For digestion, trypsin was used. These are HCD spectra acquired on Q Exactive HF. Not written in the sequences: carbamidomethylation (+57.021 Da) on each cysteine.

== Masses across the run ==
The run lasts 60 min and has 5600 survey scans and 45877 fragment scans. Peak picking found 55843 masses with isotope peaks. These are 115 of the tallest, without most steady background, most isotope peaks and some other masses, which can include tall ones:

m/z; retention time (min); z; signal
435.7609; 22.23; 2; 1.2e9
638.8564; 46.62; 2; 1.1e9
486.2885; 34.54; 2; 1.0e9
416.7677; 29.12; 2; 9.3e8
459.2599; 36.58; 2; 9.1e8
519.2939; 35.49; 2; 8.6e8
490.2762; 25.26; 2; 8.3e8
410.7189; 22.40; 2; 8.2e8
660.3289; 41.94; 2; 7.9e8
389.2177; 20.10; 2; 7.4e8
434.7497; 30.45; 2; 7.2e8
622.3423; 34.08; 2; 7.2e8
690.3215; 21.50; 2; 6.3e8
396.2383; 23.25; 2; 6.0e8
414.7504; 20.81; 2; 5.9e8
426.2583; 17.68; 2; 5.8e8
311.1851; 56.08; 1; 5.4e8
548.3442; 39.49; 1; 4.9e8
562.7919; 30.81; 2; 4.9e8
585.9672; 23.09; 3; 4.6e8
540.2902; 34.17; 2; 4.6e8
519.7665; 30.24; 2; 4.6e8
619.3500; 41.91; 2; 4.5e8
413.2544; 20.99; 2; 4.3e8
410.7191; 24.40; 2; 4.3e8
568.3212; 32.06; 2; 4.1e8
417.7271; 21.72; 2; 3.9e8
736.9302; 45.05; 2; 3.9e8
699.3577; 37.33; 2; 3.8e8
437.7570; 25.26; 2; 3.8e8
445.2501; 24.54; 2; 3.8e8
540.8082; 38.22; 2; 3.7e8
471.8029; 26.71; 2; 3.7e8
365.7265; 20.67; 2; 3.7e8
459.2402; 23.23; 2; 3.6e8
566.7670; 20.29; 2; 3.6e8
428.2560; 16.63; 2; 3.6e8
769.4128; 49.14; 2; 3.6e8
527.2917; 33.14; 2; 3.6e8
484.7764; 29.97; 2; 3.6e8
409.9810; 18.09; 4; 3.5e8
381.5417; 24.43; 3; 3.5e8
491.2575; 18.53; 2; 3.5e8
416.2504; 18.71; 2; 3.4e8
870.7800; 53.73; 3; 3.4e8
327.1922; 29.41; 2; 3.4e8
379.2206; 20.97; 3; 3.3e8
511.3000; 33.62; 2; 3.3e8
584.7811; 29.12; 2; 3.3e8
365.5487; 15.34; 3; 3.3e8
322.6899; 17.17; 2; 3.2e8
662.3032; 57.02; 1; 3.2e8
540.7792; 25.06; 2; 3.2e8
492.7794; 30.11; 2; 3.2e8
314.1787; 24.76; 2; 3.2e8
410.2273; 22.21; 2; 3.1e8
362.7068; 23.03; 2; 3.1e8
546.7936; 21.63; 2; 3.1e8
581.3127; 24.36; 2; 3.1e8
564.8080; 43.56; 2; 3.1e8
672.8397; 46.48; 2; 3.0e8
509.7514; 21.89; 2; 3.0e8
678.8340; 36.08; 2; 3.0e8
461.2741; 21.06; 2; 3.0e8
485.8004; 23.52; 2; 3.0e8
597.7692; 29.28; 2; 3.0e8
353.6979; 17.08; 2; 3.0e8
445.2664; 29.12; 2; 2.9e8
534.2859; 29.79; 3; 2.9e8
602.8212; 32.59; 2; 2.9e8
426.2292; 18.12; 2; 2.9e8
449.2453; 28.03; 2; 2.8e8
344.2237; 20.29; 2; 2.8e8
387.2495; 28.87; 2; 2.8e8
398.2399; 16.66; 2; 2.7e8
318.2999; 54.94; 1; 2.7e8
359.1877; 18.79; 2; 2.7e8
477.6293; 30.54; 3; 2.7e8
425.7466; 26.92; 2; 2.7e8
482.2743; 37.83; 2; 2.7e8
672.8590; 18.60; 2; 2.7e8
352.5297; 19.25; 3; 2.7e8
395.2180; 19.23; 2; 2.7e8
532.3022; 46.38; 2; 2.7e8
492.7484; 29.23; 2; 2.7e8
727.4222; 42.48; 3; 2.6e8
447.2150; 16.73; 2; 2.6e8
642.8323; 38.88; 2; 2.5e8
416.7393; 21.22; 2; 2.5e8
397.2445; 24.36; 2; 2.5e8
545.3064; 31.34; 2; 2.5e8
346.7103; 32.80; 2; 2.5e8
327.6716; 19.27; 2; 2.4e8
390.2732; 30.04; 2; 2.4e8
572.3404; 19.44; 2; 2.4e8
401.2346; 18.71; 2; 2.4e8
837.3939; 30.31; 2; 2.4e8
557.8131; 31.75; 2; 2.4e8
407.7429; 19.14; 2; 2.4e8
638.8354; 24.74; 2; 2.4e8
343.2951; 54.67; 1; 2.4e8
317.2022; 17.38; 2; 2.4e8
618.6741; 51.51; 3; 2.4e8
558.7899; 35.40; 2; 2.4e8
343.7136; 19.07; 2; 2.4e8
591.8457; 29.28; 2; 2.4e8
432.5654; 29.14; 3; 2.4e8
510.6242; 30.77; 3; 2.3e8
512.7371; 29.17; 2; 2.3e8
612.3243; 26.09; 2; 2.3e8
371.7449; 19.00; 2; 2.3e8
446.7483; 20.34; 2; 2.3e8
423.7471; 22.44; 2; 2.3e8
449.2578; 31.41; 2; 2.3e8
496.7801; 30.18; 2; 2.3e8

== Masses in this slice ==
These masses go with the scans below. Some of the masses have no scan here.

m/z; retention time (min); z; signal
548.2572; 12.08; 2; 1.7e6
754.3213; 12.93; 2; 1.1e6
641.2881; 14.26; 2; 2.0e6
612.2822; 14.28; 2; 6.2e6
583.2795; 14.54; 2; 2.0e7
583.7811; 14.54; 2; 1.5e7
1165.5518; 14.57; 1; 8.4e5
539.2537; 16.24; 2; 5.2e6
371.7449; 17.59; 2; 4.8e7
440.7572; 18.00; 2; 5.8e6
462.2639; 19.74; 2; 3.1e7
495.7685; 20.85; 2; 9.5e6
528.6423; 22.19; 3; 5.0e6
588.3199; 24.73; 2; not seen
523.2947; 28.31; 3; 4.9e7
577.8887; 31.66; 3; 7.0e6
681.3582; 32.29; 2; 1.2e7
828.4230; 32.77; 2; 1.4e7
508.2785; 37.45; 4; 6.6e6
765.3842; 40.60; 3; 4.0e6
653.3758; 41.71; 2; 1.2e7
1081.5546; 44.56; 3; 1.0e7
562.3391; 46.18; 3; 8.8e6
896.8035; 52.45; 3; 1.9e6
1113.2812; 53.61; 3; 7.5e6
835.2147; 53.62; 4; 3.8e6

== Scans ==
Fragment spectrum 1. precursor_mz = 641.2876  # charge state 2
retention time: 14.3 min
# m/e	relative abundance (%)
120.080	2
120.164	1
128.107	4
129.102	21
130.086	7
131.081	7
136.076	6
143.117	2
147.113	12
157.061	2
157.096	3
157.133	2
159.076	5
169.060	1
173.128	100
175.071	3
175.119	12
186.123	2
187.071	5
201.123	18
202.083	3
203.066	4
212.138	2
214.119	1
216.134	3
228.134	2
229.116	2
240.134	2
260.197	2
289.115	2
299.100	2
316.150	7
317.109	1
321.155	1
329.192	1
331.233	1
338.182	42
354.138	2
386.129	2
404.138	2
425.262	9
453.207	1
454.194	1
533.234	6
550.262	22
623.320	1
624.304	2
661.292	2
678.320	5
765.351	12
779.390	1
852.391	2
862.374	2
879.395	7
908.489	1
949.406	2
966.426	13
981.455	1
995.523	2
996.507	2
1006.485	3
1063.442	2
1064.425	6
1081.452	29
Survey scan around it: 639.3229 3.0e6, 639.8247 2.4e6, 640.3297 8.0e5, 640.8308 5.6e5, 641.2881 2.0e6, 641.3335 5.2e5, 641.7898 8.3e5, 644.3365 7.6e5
Peak annotations: Imm-Y 136.076, a2 173.128, int DS-28 175.071, y1 175.119, b2 201.123, int SN 202.083, int DS 203.066, int SNS 289.115, int DSN-18 299.100, b3 316.150, int DSN 317.109, y2-17 321.155, y2 338.182, int DSNS 404.138, y3 453.207, y4-17 533.234, y4 550.262, y5-17 661.292, y5 678.320, y6 765.351, y7-17 862.374, y7 879.395, y8-17 949.406, y8 966.426, y9-18 1063.442, y9-17 1064.425, y9 1081.452
Shortlist:
#1 SIDSNSQPDYR (confidence 99%)

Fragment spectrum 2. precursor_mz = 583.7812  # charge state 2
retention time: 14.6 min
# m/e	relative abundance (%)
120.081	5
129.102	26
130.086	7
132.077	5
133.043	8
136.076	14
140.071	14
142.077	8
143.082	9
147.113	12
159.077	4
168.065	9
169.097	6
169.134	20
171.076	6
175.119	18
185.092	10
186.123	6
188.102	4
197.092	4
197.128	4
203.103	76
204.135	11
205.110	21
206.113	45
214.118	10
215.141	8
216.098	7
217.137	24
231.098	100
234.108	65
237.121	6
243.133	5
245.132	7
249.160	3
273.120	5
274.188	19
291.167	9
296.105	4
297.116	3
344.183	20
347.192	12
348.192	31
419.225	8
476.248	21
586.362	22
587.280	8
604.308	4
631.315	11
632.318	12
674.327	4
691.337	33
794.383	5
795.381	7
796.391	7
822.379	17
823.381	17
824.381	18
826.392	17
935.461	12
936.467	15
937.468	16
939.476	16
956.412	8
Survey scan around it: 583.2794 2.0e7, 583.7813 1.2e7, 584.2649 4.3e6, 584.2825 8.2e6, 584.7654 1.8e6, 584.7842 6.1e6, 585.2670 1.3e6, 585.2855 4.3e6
Peak annotations: y1-18 129.102, y1-17 130.086, y1 147.113, y2-18 186.123, a2 203.103, y2 204.135, int AGS 216.098, b2 231.098, int SQG 273.120, y3 291.167, b3 344.183, y4 348.192, y5 419.225, y6 476.248, y7-17 587.280, y7 604.308, y8 691.337, y9 822.379, y9+i 823.381, y9+2i 824.381, y10 935.461, y10+i 936.467, y10+2i 937.468
Shortlist:
#1 TELMSQGAGSGK as its M+1 isotope (confidence 99%)

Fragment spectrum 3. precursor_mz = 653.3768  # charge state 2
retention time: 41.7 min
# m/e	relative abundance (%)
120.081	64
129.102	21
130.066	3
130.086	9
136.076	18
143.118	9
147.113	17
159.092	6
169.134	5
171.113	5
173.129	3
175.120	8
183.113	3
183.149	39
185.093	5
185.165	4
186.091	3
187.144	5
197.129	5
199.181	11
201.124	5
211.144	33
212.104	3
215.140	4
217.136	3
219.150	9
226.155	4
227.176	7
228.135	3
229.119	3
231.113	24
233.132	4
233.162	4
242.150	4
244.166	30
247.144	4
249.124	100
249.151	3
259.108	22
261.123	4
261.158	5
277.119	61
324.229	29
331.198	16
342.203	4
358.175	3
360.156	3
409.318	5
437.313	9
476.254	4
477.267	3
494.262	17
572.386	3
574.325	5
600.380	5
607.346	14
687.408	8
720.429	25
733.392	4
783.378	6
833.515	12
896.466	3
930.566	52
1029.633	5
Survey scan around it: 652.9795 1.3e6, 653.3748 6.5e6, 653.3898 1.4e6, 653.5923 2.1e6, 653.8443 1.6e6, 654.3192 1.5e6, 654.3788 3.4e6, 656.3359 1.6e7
Peak annotations: Imm-F 120.081, y1-18 129.102, y1-17 130.086, Imm-Y 136.076, y1 147.113, int VP-28 169.134, int PL-28 183.149, int SP 185.093, int VP 197.129, int LL-28 199.181, int PL 211.144, int FV-28 219.150, y2-18 226.155, int LL 227.176, y2 244.166, int FV 247.144, a2 249.124, b2-18 259.108, b2 277.119, int PLL 324.229, y3 331.198, b3-18 358.175, int PLLI 437.313, y4-18 476.254, y4 494.262, int PLLIY 600.380, y5 607.346, int PLLIYS 687.408, y6 720.429, y7 833.515, y8 930.566, y9 1029.633
Shortlist:
#1 EFVPLLIYSPK (confidence 99%)

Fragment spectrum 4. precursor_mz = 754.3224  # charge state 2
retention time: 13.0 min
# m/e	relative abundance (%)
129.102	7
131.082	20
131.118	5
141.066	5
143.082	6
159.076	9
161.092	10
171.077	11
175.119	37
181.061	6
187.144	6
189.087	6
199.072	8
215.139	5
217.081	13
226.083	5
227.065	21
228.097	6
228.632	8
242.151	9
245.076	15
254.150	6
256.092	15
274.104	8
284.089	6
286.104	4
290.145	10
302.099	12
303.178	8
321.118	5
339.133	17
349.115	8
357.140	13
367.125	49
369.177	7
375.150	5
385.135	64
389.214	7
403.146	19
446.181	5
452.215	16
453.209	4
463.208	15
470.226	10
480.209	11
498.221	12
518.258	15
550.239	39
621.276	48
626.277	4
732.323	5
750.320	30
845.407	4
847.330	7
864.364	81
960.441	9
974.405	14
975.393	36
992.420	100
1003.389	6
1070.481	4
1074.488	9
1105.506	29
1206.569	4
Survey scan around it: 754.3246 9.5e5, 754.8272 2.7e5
Peak annotations: int GT-28 131.082, int GT-18 141.066, int GT 159.076, y1 175.119, int TI-28 187.144, int TI 215.139, a2 217.081, b2-18 227.065, int IQ 242.151, b2 245.076, a3 274.104, b3-18 284.089, b3 302.099, y2 303.178, a4 375.150, b4-18 385.135, b4 403.146, y3-17 446.181, y3 463.208, b5-18 498.221, y4 550.239, y5 621.276, b6-18 626.277, y6 750.320, y7-17 847.330, y7 864.364, y8-18 974.405, y8-17 975.393, y8 992.420, y9 1105.506
Shortlist:
#1 EDGTIQNEASCQR (confidence 99%)

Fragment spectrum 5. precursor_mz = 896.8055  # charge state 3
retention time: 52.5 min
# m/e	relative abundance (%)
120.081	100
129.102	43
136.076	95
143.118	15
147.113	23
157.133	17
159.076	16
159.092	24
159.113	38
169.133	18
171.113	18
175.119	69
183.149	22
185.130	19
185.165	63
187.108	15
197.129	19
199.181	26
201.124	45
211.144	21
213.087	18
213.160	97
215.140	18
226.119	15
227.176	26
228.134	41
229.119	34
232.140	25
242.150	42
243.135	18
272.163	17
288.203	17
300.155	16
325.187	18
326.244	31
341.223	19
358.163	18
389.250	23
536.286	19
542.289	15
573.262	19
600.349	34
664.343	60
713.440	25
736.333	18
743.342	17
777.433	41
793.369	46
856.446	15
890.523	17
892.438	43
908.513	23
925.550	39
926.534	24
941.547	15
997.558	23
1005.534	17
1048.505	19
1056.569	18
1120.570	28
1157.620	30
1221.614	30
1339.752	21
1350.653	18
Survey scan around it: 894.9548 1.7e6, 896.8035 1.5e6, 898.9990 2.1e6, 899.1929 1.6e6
Peak annotations: y1 175.119, a2 185.165, b2 213.160, y2 288.203, int AID 300.155, b3 326.244, int LDE 358.163, y3 389.250, y4 536.286, y5-64 600.349, y5 664.343, y6 777.433, y7 890.523, b9-18 908.513, y8-64 941.547, b10 997.558, y8 1005.534, y9-64 1056.569, y9 1120.570, y10-64 1157.620, y10 1221.614, y11 1350.653
Shortlist:
#1 VLILDEATAAIDLETDDLIQM(+15.99)TIR (confidence 99%)

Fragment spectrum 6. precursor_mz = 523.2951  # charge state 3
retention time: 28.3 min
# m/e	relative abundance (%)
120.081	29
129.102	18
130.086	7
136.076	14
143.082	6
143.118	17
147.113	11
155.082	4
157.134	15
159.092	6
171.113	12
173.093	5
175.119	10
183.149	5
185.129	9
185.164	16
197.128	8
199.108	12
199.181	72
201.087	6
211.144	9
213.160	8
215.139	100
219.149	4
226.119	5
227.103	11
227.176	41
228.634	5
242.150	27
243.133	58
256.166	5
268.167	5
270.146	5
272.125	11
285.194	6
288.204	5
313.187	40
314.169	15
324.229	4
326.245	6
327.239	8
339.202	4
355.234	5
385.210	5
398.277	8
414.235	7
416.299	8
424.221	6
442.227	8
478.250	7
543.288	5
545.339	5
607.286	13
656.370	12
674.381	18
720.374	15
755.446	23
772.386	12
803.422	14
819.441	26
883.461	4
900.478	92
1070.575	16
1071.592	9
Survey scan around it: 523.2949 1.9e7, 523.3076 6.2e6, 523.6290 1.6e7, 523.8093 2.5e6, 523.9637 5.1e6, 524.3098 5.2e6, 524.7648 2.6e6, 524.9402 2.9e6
Peak annotations: no assignments
Shortlist: unassigned

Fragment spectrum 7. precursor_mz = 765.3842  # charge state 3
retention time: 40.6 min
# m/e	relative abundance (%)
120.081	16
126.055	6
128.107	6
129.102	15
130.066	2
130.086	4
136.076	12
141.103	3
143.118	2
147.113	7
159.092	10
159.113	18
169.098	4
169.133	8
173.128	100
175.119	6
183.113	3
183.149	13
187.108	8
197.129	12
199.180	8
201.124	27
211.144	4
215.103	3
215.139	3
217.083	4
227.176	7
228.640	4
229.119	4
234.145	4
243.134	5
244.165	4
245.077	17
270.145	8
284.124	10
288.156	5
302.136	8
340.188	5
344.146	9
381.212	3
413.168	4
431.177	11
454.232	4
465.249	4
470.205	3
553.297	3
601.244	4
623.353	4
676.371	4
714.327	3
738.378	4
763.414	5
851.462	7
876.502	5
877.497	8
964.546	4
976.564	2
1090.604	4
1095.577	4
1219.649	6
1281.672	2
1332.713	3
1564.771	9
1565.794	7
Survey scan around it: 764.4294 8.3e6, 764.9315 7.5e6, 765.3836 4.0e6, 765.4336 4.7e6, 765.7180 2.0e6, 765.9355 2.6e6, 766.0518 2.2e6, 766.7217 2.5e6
Peak annotations: Imm-F 120.081, y1-18 129.102, y1-17 130.086, int PA-28 141.103, y1 147.113, Imm-W 159.092, int VS-28 159.113, int PA 169.098, int VP-28 169.133, a2 173.128, b2-18 183.113, int VS 187.108, int VP 197.129, int IL-28 199.180, b2 201.124, int VD 215.103, int DE-28 217.083, int IL 227.176, int EV 229.119, y2 234.145, int DE 245.077, b3-18 270.145, int PAD 284.124, b3 288.156, int SVD 302.136, int VDE 344.146, y3 381.212, int SVDE 431.177, int PADW 470.205, int PADWM 601.244, y5 623.353, int PADWMI 714.327, y6 738.378, y7 851.462, y8 964.546, y9 1095.577, y10 1281.672, y13 1564.771
Shortlist:
#1 TVSVDEVPADWMILDNKFSK (confidence 99%)

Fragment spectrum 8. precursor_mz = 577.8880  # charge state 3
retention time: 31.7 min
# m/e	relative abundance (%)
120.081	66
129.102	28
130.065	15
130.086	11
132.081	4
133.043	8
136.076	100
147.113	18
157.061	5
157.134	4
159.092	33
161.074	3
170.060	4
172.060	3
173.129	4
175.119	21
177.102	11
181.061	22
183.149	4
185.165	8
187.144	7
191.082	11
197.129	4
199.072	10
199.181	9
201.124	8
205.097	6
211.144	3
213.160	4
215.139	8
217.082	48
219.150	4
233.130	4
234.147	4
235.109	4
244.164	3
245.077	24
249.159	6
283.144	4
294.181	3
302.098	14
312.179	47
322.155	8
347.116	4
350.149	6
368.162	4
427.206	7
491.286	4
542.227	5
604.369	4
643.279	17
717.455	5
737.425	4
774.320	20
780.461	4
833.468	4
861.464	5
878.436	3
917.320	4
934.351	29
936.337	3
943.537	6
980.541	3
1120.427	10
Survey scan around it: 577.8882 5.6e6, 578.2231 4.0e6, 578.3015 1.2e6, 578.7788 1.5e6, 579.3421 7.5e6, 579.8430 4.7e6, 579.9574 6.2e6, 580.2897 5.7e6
Peak annotations: Imm-F 120.081, Imm-C(cam) 133.043, Imm-Y 136.076, Imm-W 159.092, y1 175.119, int GF-28 177.102, int GF 205.097, a2 217.082, b2 245.077, b3 302.098, y2 312.179, int YW-28 322.155, int WC 347.116, int YW 350.149, int GFY 368.162, y3 427.206, y4 542.227, y5 643.279, y6 774.320, y7-17 917.320, y7 934.351, y8 1120.427
Shortlist:
#1 DEGFYWCMTDDHR (confidence 99%)

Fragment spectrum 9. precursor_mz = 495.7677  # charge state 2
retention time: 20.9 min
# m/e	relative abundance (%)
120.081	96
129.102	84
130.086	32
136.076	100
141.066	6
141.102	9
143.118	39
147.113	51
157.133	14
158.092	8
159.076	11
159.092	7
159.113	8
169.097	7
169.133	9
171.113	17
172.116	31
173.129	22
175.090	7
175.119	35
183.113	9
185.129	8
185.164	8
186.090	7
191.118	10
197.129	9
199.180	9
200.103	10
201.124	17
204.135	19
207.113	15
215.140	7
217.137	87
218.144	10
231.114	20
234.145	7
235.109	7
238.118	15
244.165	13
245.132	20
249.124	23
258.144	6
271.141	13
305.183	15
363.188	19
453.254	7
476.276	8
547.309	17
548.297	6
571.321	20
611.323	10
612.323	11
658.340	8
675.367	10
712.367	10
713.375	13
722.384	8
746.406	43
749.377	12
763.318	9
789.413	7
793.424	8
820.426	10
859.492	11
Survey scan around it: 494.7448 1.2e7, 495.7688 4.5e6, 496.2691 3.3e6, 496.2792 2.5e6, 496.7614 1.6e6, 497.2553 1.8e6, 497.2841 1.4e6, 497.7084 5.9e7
Peak annotations: y1-18 129.102, y1-17 130.086, y1 147.113, a2 217.137, b2 245.132, y2-18 258.144, int AQA 271.141, y3 363.188, y4 476.276, y5 547.309, b6-17 611.323, y6-17 658.340, y6 675.367, y7 746.406, y8 859.492
Shortlist:
#1 MLAQALSEK (confidence 99%)

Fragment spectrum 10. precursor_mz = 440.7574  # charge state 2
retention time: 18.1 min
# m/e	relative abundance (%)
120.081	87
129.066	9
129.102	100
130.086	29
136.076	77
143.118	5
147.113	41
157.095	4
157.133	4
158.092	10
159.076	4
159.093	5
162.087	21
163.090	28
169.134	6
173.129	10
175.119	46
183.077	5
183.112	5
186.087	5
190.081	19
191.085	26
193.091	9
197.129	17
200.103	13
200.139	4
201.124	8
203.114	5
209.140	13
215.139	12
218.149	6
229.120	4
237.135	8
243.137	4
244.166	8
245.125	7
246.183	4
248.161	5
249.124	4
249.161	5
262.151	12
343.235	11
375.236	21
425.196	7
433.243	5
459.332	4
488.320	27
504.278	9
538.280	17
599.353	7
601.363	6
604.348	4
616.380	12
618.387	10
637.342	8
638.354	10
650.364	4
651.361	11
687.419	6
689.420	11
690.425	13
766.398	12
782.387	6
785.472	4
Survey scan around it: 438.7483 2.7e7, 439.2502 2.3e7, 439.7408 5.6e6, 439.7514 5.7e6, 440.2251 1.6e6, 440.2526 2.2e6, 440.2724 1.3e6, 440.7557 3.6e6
Peak annotations: y1-18 129.102, y1-17 130.086, y1 147.113, a2 209.140, b2 237.135, y2 246.183, y3 343.235, b4 425.196, b5 538.280
Shortlist:
#1 HVGMIPVK (confidence 90%)

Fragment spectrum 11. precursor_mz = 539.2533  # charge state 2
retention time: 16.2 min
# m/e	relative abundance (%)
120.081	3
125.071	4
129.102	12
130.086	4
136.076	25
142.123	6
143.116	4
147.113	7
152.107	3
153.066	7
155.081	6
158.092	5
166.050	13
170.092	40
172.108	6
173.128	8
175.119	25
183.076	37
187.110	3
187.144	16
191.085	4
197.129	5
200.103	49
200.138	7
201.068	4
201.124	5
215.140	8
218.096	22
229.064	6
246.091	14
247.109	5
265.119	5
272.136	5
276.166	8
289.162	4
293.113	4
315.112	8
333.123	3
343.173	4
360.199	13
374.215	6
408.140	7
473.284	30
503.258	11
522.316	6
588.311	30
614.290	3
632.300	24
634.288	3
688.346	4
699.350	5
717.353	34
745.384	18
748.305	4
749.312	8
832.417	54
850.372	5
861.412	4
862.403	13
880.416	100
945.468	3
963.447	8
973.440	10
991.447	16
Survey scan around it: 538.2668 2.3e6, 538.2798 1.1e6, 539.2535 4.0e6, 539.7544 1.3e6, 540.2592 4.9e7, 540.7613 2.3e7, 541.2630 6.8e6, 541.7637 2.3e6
Peak annotations: y1-17 158.092, y1 175.119, a2 218.096, b2-17 229.064, b2 246.091, b3-18 315.112, b3 333.123, y3 374.215, y4 503.258, y5-18 614.290, y5 632.300, y6 745.384, y7 832.417
Shortlist:
#1 NMSIEEQAR (confidence 99%)

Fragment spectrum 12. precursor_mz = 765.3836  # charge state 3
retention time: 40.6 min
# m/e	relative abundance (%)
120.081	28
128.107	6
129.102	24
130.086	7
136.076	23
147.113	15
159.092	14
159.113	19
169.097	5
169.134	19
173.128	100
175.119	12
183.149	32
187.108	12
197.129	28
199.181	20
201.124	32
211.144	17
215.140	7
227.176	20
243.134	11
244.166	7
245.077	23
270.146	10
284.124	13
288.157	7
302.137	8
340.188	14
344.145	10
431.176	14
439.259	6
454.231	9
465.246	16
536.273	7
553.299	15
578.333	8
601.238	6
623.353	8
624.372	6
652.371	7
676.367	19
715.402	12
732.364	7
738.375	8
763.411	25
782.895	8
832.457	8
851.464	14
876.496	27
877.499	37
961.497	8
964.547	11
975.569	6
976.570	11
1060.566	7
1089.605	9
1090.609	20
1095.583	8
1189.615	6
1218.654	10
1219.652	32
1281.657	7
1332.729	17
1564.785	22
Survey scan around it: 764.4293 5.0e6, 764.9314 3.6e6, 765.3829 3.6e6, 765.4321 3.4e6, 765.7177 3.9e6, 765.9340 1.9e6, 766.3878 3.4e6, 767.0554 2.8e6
Same precursor as scan 7 and at about the same time. Shared peaks include that scan's y1, y5, y6, y7, y8, y9, y10 and y13.
Peak annotations: Imm-F 120.081, y1-18 129.102, y1-17 130.086, y1 147.113, Imm-W 159.092, a2 173.128, b2 201.124, b3-18 270.146, int PAD 284.124, b3 288.157, int SVD 302.137, int VDE 344.145, int SVDE 431.176, y5 623.353, y6 738.375, y13^2 782.895, y7 851.464, y8 964.547, y9 1095.583, y10 1281.657, y13 1564.785
Shortlist:
#1 TVSVDEVPADWMILDNKFSK (confidence 99%)
Further peaks fit a co-eluting peptide: VPIENVLGQIGGGFK (2+, m/z 764.43): b2 197.129, y5 465.246, b5 553.299, y6 578.333, b6 652.371, y8 763.411, y9 876.496, y10 975.569, y11 1089.605, y12 1218.654

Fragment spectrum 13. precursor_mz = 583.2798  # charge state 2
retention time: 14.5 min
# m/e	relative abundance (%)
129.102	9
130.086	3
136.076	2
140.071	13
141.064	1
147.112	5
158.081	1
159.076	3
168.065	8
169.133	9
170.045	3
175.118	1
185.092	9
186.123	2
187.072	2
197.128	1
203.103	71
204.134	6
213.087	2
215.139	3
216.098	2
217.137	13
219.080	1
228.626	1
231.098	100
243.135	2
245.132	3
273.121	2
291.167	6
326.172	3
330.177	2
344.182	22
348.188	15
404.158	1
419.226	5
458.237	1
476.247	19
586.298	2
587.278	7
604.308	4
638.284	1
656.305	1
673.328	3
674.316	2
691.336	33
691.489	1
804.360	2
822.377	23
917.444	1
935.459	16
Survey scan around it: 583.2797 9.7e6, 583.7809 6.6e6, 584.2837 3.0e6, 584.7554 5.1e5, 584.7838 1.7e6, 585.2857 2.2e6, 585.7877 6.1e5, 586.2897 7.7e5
Peak annotations: y1-18 129.102, y1-17 130.086, y1 147.112, y2-18 186.123, a2 203.103, y2 204.134, b2-18 213.087, int EL-28 215.139, int SQ 216.098, int LM-28 217.137, int MS 219.080, b2 231.098, int EL 243.135, int LM 245.132, int SQG 273.121, y3 291.167, b3-18 326.172, y4-18 330.177, b3 344.182, y4 348.188, int MSQG 404.158, y5 419.226, y6-18 458.237, y6 476.247, y7-18 586.298, y7-17 587.278, y7 604.308, y8-18 673.328, y8-17 674.316, y8 691.336, y9-18 804.360, y9 822.377, y10-18 917.444, y10 935.459
Shortlist:
#1 TELMSQGAGSGK (confidence 99%)

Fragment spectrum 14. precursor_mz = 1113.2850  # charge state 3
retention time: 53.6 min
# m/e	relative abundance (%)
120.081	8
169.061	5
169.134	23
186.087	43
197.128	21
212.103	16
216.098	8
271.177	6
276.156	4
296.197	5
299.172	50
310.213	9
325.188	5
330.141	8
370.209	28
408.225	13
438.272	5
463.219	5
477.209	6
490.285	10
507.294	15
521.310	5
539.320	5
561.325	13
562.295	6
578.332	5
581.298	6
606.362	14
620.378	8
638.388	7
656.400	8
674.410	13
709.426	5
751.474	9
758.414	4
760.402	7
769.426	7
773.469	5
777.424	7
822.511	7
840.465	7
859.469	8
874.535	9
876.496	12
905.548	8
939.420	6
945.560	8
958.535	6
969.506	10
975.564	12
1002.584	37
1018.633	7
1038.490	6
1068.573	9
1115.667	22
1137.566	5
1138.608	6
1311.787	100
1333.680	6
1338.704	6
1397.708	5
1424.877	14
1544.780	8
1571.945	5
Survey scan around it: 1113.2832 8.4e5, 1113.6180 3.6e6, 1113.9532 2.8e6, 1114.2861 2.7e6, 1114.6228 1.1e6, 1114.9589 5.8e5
Peak annotations: Imm-F 120.081, b2-17 169.061, int PV-28 169.134, b2 186.087, int PV 197.128, int PN 212.103, int SQ 216.098, a3 271.177, y2 276.156, int PVV 296.197, b3 299.172, int LPV 310.213, int SQN 330.141, b4 370.209, int PNPV 408.225, int PVLGA 438.272, int VYAE 463.219, int SQNF 477.209, y4 490.285, int PNPVV 507.294, int PVLGAT 539.320, y5 561.325, b6 581.298, int PNPVVV 606.362, y13^2 656.400, y6 674.410, b8-17 760.402, y7 773.469, b8 777.424, b9-17 859.469, y8 874.535, b9 876.496, y9 945.560, b10-17 958.535, b10 975.564, y10 1002.584, y11 1115.667, y13 1311.787, b13 1338.704, y14 1424.877, y15 1571.945
Shortlist:
#1 ANIAPNPVVVYAEVSQNFLPVLGATVIATIEK (confidence 99%)

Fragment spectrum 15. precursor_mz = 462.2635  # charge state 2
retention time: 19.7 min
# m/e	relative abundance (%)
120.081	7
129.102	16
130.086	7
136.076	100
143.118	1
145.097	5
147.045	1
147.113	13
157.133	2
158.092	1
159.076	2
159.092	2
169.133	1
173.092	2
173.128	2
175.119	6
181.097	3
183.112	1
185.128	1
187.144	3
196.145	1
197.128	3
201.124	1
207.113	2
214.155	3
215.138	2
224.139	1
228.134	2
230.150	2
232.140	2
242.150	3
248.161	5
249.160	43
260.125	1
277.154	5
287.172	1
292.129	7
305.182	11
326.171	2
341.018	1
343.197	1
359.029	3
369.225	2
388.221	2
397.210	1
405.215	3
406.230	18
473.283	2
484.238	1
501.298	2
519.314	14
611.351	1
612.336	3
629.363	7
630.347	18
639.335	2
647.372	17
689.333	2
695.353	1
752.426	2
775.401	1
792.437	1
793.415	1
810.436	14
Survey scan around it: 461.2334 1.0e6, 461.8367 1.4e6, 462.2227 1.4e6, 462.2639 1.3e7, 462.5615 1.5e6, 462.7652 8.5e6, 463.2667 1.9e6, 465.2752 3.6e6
Peak annotations: y1-18 129.102, y1-17 130.086, Imm-Y 136.076, y1 147.113, int TG 159.076, int LT-28 187.144, int LT-18 197.128, int QL-28 214.155, int LT 215.138, y2-18 230.150, int QL 242.150, y2 248.161, a2 249.160, int TGT 260.125, b2 277.154, y3-18 287.172, int YQ 292.129, y3 305.182, int QLT 343.197, y4-18 388.221, y7-17^2 397.210, b3 405.215, y4 406.230, y5-18 501.298, y5 519.314, y6-18 629.363, y6-17 630.347, y6 647.372, y7-17 793.415, y7 810.436
Shortlist:
#1 LYQLTGTK (confidence 99%)

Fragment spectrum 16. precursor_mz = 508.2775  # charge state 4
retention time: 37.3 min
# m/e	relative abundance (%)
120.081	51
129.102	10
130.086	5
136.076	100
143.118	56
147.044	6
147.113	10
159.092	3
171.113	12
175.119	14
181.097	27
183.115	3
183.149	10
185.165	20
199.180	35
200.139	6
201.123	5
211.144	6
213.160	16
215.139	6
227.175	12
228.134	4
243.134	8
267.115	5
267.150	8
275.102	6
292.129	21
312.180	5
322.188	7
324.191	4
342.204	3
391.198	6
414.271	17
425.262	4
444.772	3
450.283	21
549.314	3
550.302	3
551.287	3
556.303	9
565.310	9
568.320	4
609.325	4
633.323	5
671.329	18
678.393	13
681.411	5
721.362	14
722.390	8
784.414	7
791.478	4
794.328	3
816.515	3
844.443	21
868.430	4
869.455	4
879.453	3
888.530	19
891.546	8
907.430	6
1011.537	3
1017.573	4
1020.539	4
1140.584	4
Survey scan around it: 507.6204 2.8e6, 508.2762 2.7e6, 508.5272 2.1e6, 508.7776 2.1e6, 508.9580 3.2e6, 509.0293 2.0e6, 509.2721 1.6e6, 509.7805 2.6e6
Peak annotations: y1 175.119, a2 199.180, b2 227.175, y2 312.180, y3 425.262, y4 556.303, y5 671.329, y6 784.414, y8 1011.537, y9 1140.584
Shortlist:
#1 ILLGENLHENIIDMIHR (confidence 99%)

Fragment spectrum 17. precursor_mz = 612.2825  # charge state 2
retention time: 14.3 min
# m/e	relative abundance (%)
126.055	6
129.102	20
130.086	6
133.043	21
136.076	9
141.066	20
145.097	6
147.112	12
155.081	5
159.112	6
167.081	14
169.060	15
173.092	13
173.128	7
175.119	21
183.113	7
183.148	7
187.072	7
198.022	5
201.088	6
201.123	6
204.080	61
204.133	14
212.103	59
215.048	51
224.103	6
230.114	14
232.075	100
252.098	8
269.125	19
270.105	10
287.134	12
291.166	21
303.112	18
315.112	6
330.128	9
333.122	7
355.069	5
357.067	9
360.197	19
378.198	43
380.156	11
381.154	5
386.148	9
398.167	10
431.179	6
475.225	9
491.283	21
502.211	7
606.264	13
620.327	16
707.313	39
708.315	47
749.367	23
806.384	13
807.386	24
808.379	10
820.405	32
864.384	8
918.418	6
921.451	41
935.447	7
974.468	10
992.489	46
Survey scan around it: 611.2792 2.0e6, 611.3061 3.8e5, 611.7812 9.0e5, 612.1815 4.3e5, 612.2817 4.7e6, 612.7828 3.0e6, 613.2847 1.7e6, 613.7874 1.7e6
Peak annotations: y1-18 129.102, y1-17 130.086, Imm-C(cam) 133.043, int AT-28 145.097, y1 147.112, int AT-18 155.081, int AT 173.092, int IS-28 173.128, int IS-18 183.113, int AE 201.088, int IS 201.123, a2 204.080, y2 204.133, b2 232.075, y3 291.166, b3 303.112, int CAT-18 315.112, int AEE 330.128, int CAT 333.122, y4 378.198, b4-18 386.148, int TAEE 431.179, y5 491.283, y6 620.327, y7 749.367, y8 820.405, y9 921.451, y10 992.489
Shortlist:
#1 ACATAEEISSGK (confidence 99%)

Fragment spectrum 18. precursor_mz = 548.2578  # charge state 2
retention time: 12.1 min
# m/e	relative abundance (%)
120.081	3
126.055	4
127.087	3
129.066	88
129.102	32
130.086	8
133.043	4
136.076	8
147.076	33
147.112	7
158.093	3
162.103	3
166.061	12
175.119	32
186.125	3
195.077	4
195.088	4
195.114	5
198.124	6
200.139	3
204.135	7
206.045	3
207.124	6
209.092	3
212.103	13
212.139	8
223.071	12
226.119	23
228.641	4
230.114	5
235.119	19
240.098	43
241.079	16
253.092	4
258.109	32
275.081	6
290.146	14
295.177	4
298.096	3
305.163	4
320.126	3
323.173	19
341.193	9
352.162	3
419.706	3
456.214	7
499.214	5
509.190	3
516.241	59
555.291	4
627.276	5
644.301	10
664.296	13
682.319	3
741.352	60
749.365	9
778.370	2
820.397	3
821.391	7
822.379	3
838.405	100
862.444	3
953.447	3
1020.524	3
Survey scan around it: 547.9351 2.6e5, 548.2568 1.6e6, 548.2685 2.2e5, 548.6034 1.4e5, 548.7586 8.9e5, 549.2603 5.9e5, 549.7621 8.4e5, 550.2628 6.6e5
Peak annotations: y1-17 158.093, y1 175.119, int PP 195.114, int QP-28 198.124, int QP 226.119, a2 230.114, b2-18 240.098, b2-17 241.079, b2 258.109, y2 290.146, int QPP 323.173, y7^2 419.706, y4-17 499.214, y4 516.241, y5-17 627.276, y5 644.301, int PPQPED 664.296, y6 741.352, y7-18 820.397, y7 838.405
Shortlist:
#1 EQPPQPEDR (confidence 99%)

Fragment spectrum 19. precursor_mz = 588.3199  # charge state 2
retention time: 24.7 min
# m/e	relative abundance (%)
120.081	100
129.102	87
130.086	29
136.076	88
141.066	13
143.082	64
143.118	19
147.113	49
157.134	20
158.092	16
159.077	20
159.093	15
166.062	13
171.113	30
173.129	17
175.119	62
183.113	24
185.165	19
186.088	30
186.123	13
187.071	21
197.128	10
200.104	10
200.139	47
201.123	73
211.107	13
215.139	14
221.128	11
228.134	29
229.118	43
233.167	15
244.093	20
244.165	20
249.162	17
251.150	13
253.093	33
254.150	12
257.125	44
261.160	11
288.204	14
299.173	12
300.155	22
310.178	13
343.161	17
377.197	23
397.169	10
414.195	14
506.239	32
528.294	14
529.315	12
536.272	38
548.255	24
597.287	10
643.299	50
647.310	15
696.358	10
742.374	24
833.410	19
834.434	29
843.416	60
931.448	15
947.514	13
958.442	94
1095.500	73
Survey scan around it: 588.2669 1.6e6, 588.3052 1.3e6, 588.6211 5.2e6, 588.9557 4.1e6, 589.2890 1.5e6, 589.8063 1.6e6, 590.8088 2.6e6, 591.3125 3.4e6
Peak annotations: y1-18 129.102, y1-17 130.086, Imm-Y 136.076, y1 147.113, a2 201.123, b2-18 211.107, b2 229.118, int GIQ 299.173, y2 310.178, y4 536.272, y5-17 647.310, y7 834.434, y8 947.514
Shortlist:
#1 EVIGIQPEYK (confidence 99%)

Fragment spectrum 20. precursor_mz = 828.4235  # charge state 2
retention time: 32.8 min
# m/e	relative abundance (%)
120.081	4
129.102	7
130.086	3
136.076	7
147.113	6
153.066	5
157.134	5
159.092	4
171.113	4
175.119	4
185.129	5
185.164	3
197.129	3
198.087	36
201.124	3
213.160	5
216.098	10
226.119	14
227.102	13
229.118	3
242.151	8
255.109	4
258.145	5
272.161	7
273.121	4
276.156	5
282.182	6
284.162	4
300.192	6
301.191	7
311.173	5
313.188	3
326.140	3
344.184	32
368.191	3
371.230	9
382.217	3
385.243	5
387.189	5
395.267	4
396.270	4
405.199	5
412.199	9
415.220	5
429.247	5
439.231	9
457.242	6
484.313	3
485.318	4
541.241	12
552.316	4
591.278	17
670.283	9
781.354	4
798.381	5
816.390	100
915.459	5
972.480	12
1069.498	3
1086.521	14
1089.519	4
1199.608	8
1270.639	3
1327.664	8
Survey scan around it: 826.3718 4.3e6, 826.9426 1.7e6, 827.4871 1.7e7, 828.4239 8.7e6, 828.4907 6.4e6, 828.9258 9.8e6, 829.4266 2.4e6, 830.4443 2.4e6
Peak annotations: no assignments
Shortlist: unknown

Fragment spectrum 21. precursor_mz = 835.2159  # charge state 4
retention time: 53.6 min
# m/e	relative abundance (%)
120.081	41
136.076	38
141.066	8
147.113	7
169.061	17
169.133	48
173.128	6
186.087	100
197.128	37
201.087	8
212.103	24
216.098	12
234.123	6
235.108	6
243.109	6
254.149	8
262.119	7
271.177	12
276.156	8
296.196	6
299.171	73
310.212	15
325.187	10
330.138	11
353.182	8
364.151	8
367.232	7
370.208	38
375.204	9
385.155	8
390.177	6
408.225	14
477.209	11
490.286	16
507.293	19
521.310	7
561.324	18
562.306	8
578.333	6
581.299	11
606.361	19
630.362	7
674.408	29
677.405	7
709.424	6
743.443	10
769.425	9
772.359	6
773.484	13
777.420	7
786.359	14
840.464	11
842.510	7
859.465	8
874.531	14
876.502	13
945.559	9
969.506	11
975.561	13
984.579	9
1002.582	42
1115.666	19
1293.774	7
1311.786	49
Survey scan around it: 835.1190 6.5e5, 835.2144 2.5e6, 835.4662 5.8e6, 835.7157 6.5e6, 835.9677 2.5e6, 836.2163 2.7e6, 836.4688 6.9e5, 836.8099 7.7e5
Same neutral mass as scan 14, in a different charge state and at about the same time. Shared peaks include that scan's y4, y5, y6, y8, y9, y10, y11 and y13.
Peak annotations: Imm-F 120.081, Imm-Y 136.076, y1 147.113, b2-17 169.061, int PV-28 169.133, b2 186.087, int PV 197.128, int AE 201.087, int PN 212.103, int SQ 216.098, int NF-28 234.123, int YA 235.108, int QN 243.109, int NF 262.119, a3 271.177, y2 276.156, int PVV 296.196, b3 299.171, int LPV 310.212, int SQN 330.138, b4-17 353.182, int YAE 364.151, int PVLG 367.232, b4 370.208, int NFL 375.204, int QNF 390.177, int PNPV 408.225, int SQNF 477.209, y4 490.286, int PNPVV 507.293, y5 561.324, b6 581.299, int PNPVVV 606.361, y6 674.408, b8 777.420, b9-17 859.465, y8 874.531, y9 945.559, b10 975.561, y10-18 984.579, y10 1002.582, y11 1115.666, y13-18 1293.774, y13 1311.786
Shortlist:
#1 ANIAPNPVVVYAEVSQNFLPVLGATVIATIEK (confidence 99%)

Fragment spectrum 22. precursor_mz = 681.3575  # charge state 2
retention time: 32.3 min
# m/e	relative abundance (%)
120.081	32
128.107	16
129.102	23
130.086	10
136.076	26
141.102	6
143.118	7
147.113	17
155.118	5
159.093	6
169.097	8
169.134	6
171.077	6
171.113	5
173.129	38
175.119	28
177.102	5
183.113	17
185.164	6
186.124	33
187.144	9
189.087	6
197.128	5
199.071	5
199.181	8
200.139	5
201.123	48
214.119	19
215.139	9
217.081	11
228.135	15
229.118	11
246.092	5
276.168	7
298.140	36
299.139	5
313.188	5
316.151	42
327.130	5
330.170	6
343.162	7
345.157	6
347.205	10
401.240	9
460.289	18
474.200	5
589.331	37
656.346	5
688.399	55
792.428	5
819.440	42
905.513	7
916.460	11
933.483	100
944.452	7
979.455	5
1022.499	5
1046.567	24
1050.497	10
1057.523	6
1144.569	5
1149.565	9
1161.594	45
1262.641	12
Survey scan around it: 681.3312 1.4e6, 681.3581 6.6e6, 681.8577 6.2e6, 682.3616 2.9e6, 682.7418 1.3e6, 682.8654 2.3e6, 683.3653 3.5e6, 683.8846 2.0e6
Peak annotations: a2 173.129, y1 175.119, b2-18 183.113, int TD-28 189.087, int TD-18 199.071, int IN-28 200.139, b2 201.123, int TD 217.081, int IN 228.135, int DI 229.118, int NM 246.092, y2 276.168, b3-18 298.140, b3 316.151, int DIN 343.162, int NMV 345.157, y3 347.205, y4 460.289, int DINM 474.200, y5 589.331, y6 688.399, y7 819.440, y8-17 916.460, y8 933.483, y9 1046.567, y10-17 1144.569, y10 1161.594, y11 1262.641
Shortlist:
#1 VTDINMVELATR (confidence 99%)

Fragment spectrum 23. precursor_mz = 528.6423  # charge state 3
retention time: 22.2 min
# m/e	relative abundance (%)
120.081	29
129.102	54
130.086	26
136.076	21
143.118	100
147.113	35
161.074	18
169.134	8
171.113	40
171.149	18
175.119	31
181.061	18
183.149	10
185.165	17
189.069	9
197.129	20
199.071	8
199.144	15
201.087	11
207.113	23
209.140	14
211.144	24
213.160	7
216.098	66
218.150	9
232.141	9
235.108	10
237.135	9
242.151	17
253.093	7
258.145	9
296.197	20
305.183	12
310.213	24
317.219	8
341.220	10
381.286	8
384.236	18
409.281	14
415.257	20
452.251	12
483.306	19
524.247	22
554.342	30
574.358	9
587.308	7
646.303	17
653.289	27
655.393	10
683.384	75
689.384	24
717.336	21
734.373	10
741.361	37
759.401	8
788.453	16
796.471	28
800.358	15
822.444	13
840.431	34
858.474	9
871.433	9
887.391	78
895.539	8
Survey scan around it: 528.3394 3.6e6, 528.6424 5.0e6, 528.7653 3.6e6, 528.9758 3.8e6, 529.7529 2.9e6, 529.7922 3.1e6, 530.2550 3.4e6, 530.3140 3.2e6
Peak annotations: y1-18 129.102, y1-17 130.086, y1 147.113, y2 218.150, y3 317.219, b3 384.236, b4 483.306, b5 554.342, y5 574.358, a6 655.393, b6 683.384, y6 689.384, y7 788.453, b7 796.471, b8 895.539
Shortlist:
#1 RQVVAELVDKEVAK (confidence 99%)

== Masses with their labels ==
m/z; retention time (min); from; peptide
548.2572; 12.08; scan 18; EQPPQPEDR
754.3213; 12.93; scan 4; EDGTIQNEASCQR
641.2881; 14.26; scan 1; SIDSNSQPDYR
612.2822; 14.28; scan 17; ACATAEEISSGK
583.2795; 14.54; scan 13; TELMSQGAGSGK
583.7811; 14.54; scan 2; TELMSQGAGSGK as its M+1 isotope
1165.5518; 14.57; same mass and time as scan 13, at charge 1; TELMSQGAGSGK
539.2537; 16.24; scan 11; NMSIEEQAR
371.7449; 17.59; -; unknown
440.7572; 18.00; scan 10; HVGMIPVK
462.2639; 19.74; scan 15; LYQLTGTK
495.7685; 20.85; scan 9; MLAQALSEK
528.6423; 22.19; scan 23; RQVVAELVDKEVAK
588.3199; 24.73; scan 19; EVIGIQPEYK
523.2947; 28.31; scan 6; unknown
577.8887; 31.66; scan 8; DEGFYWCMTDDHR
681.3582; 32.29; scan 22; VTDINMVELATR
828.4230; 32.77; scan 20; unknown
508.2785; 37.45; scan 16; ILLGENLHENIIDMIHR
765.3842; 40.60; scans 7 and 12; TVSVDEVPADWMILDNKFSK
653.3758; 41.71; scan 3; EFVPLLIYSPK
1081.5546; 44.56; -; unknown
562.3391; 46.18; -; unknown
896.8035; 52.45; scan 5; VLILDEATAAIDLETDDLIQM(+15.99)TIR
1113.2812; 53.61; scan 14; ANIAPNPVVVYAEVSQNFLPVLGATVIATIEK
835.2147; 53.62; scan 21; ANIAPNPVVVYAEVSQNFLPVLGATVIATIEK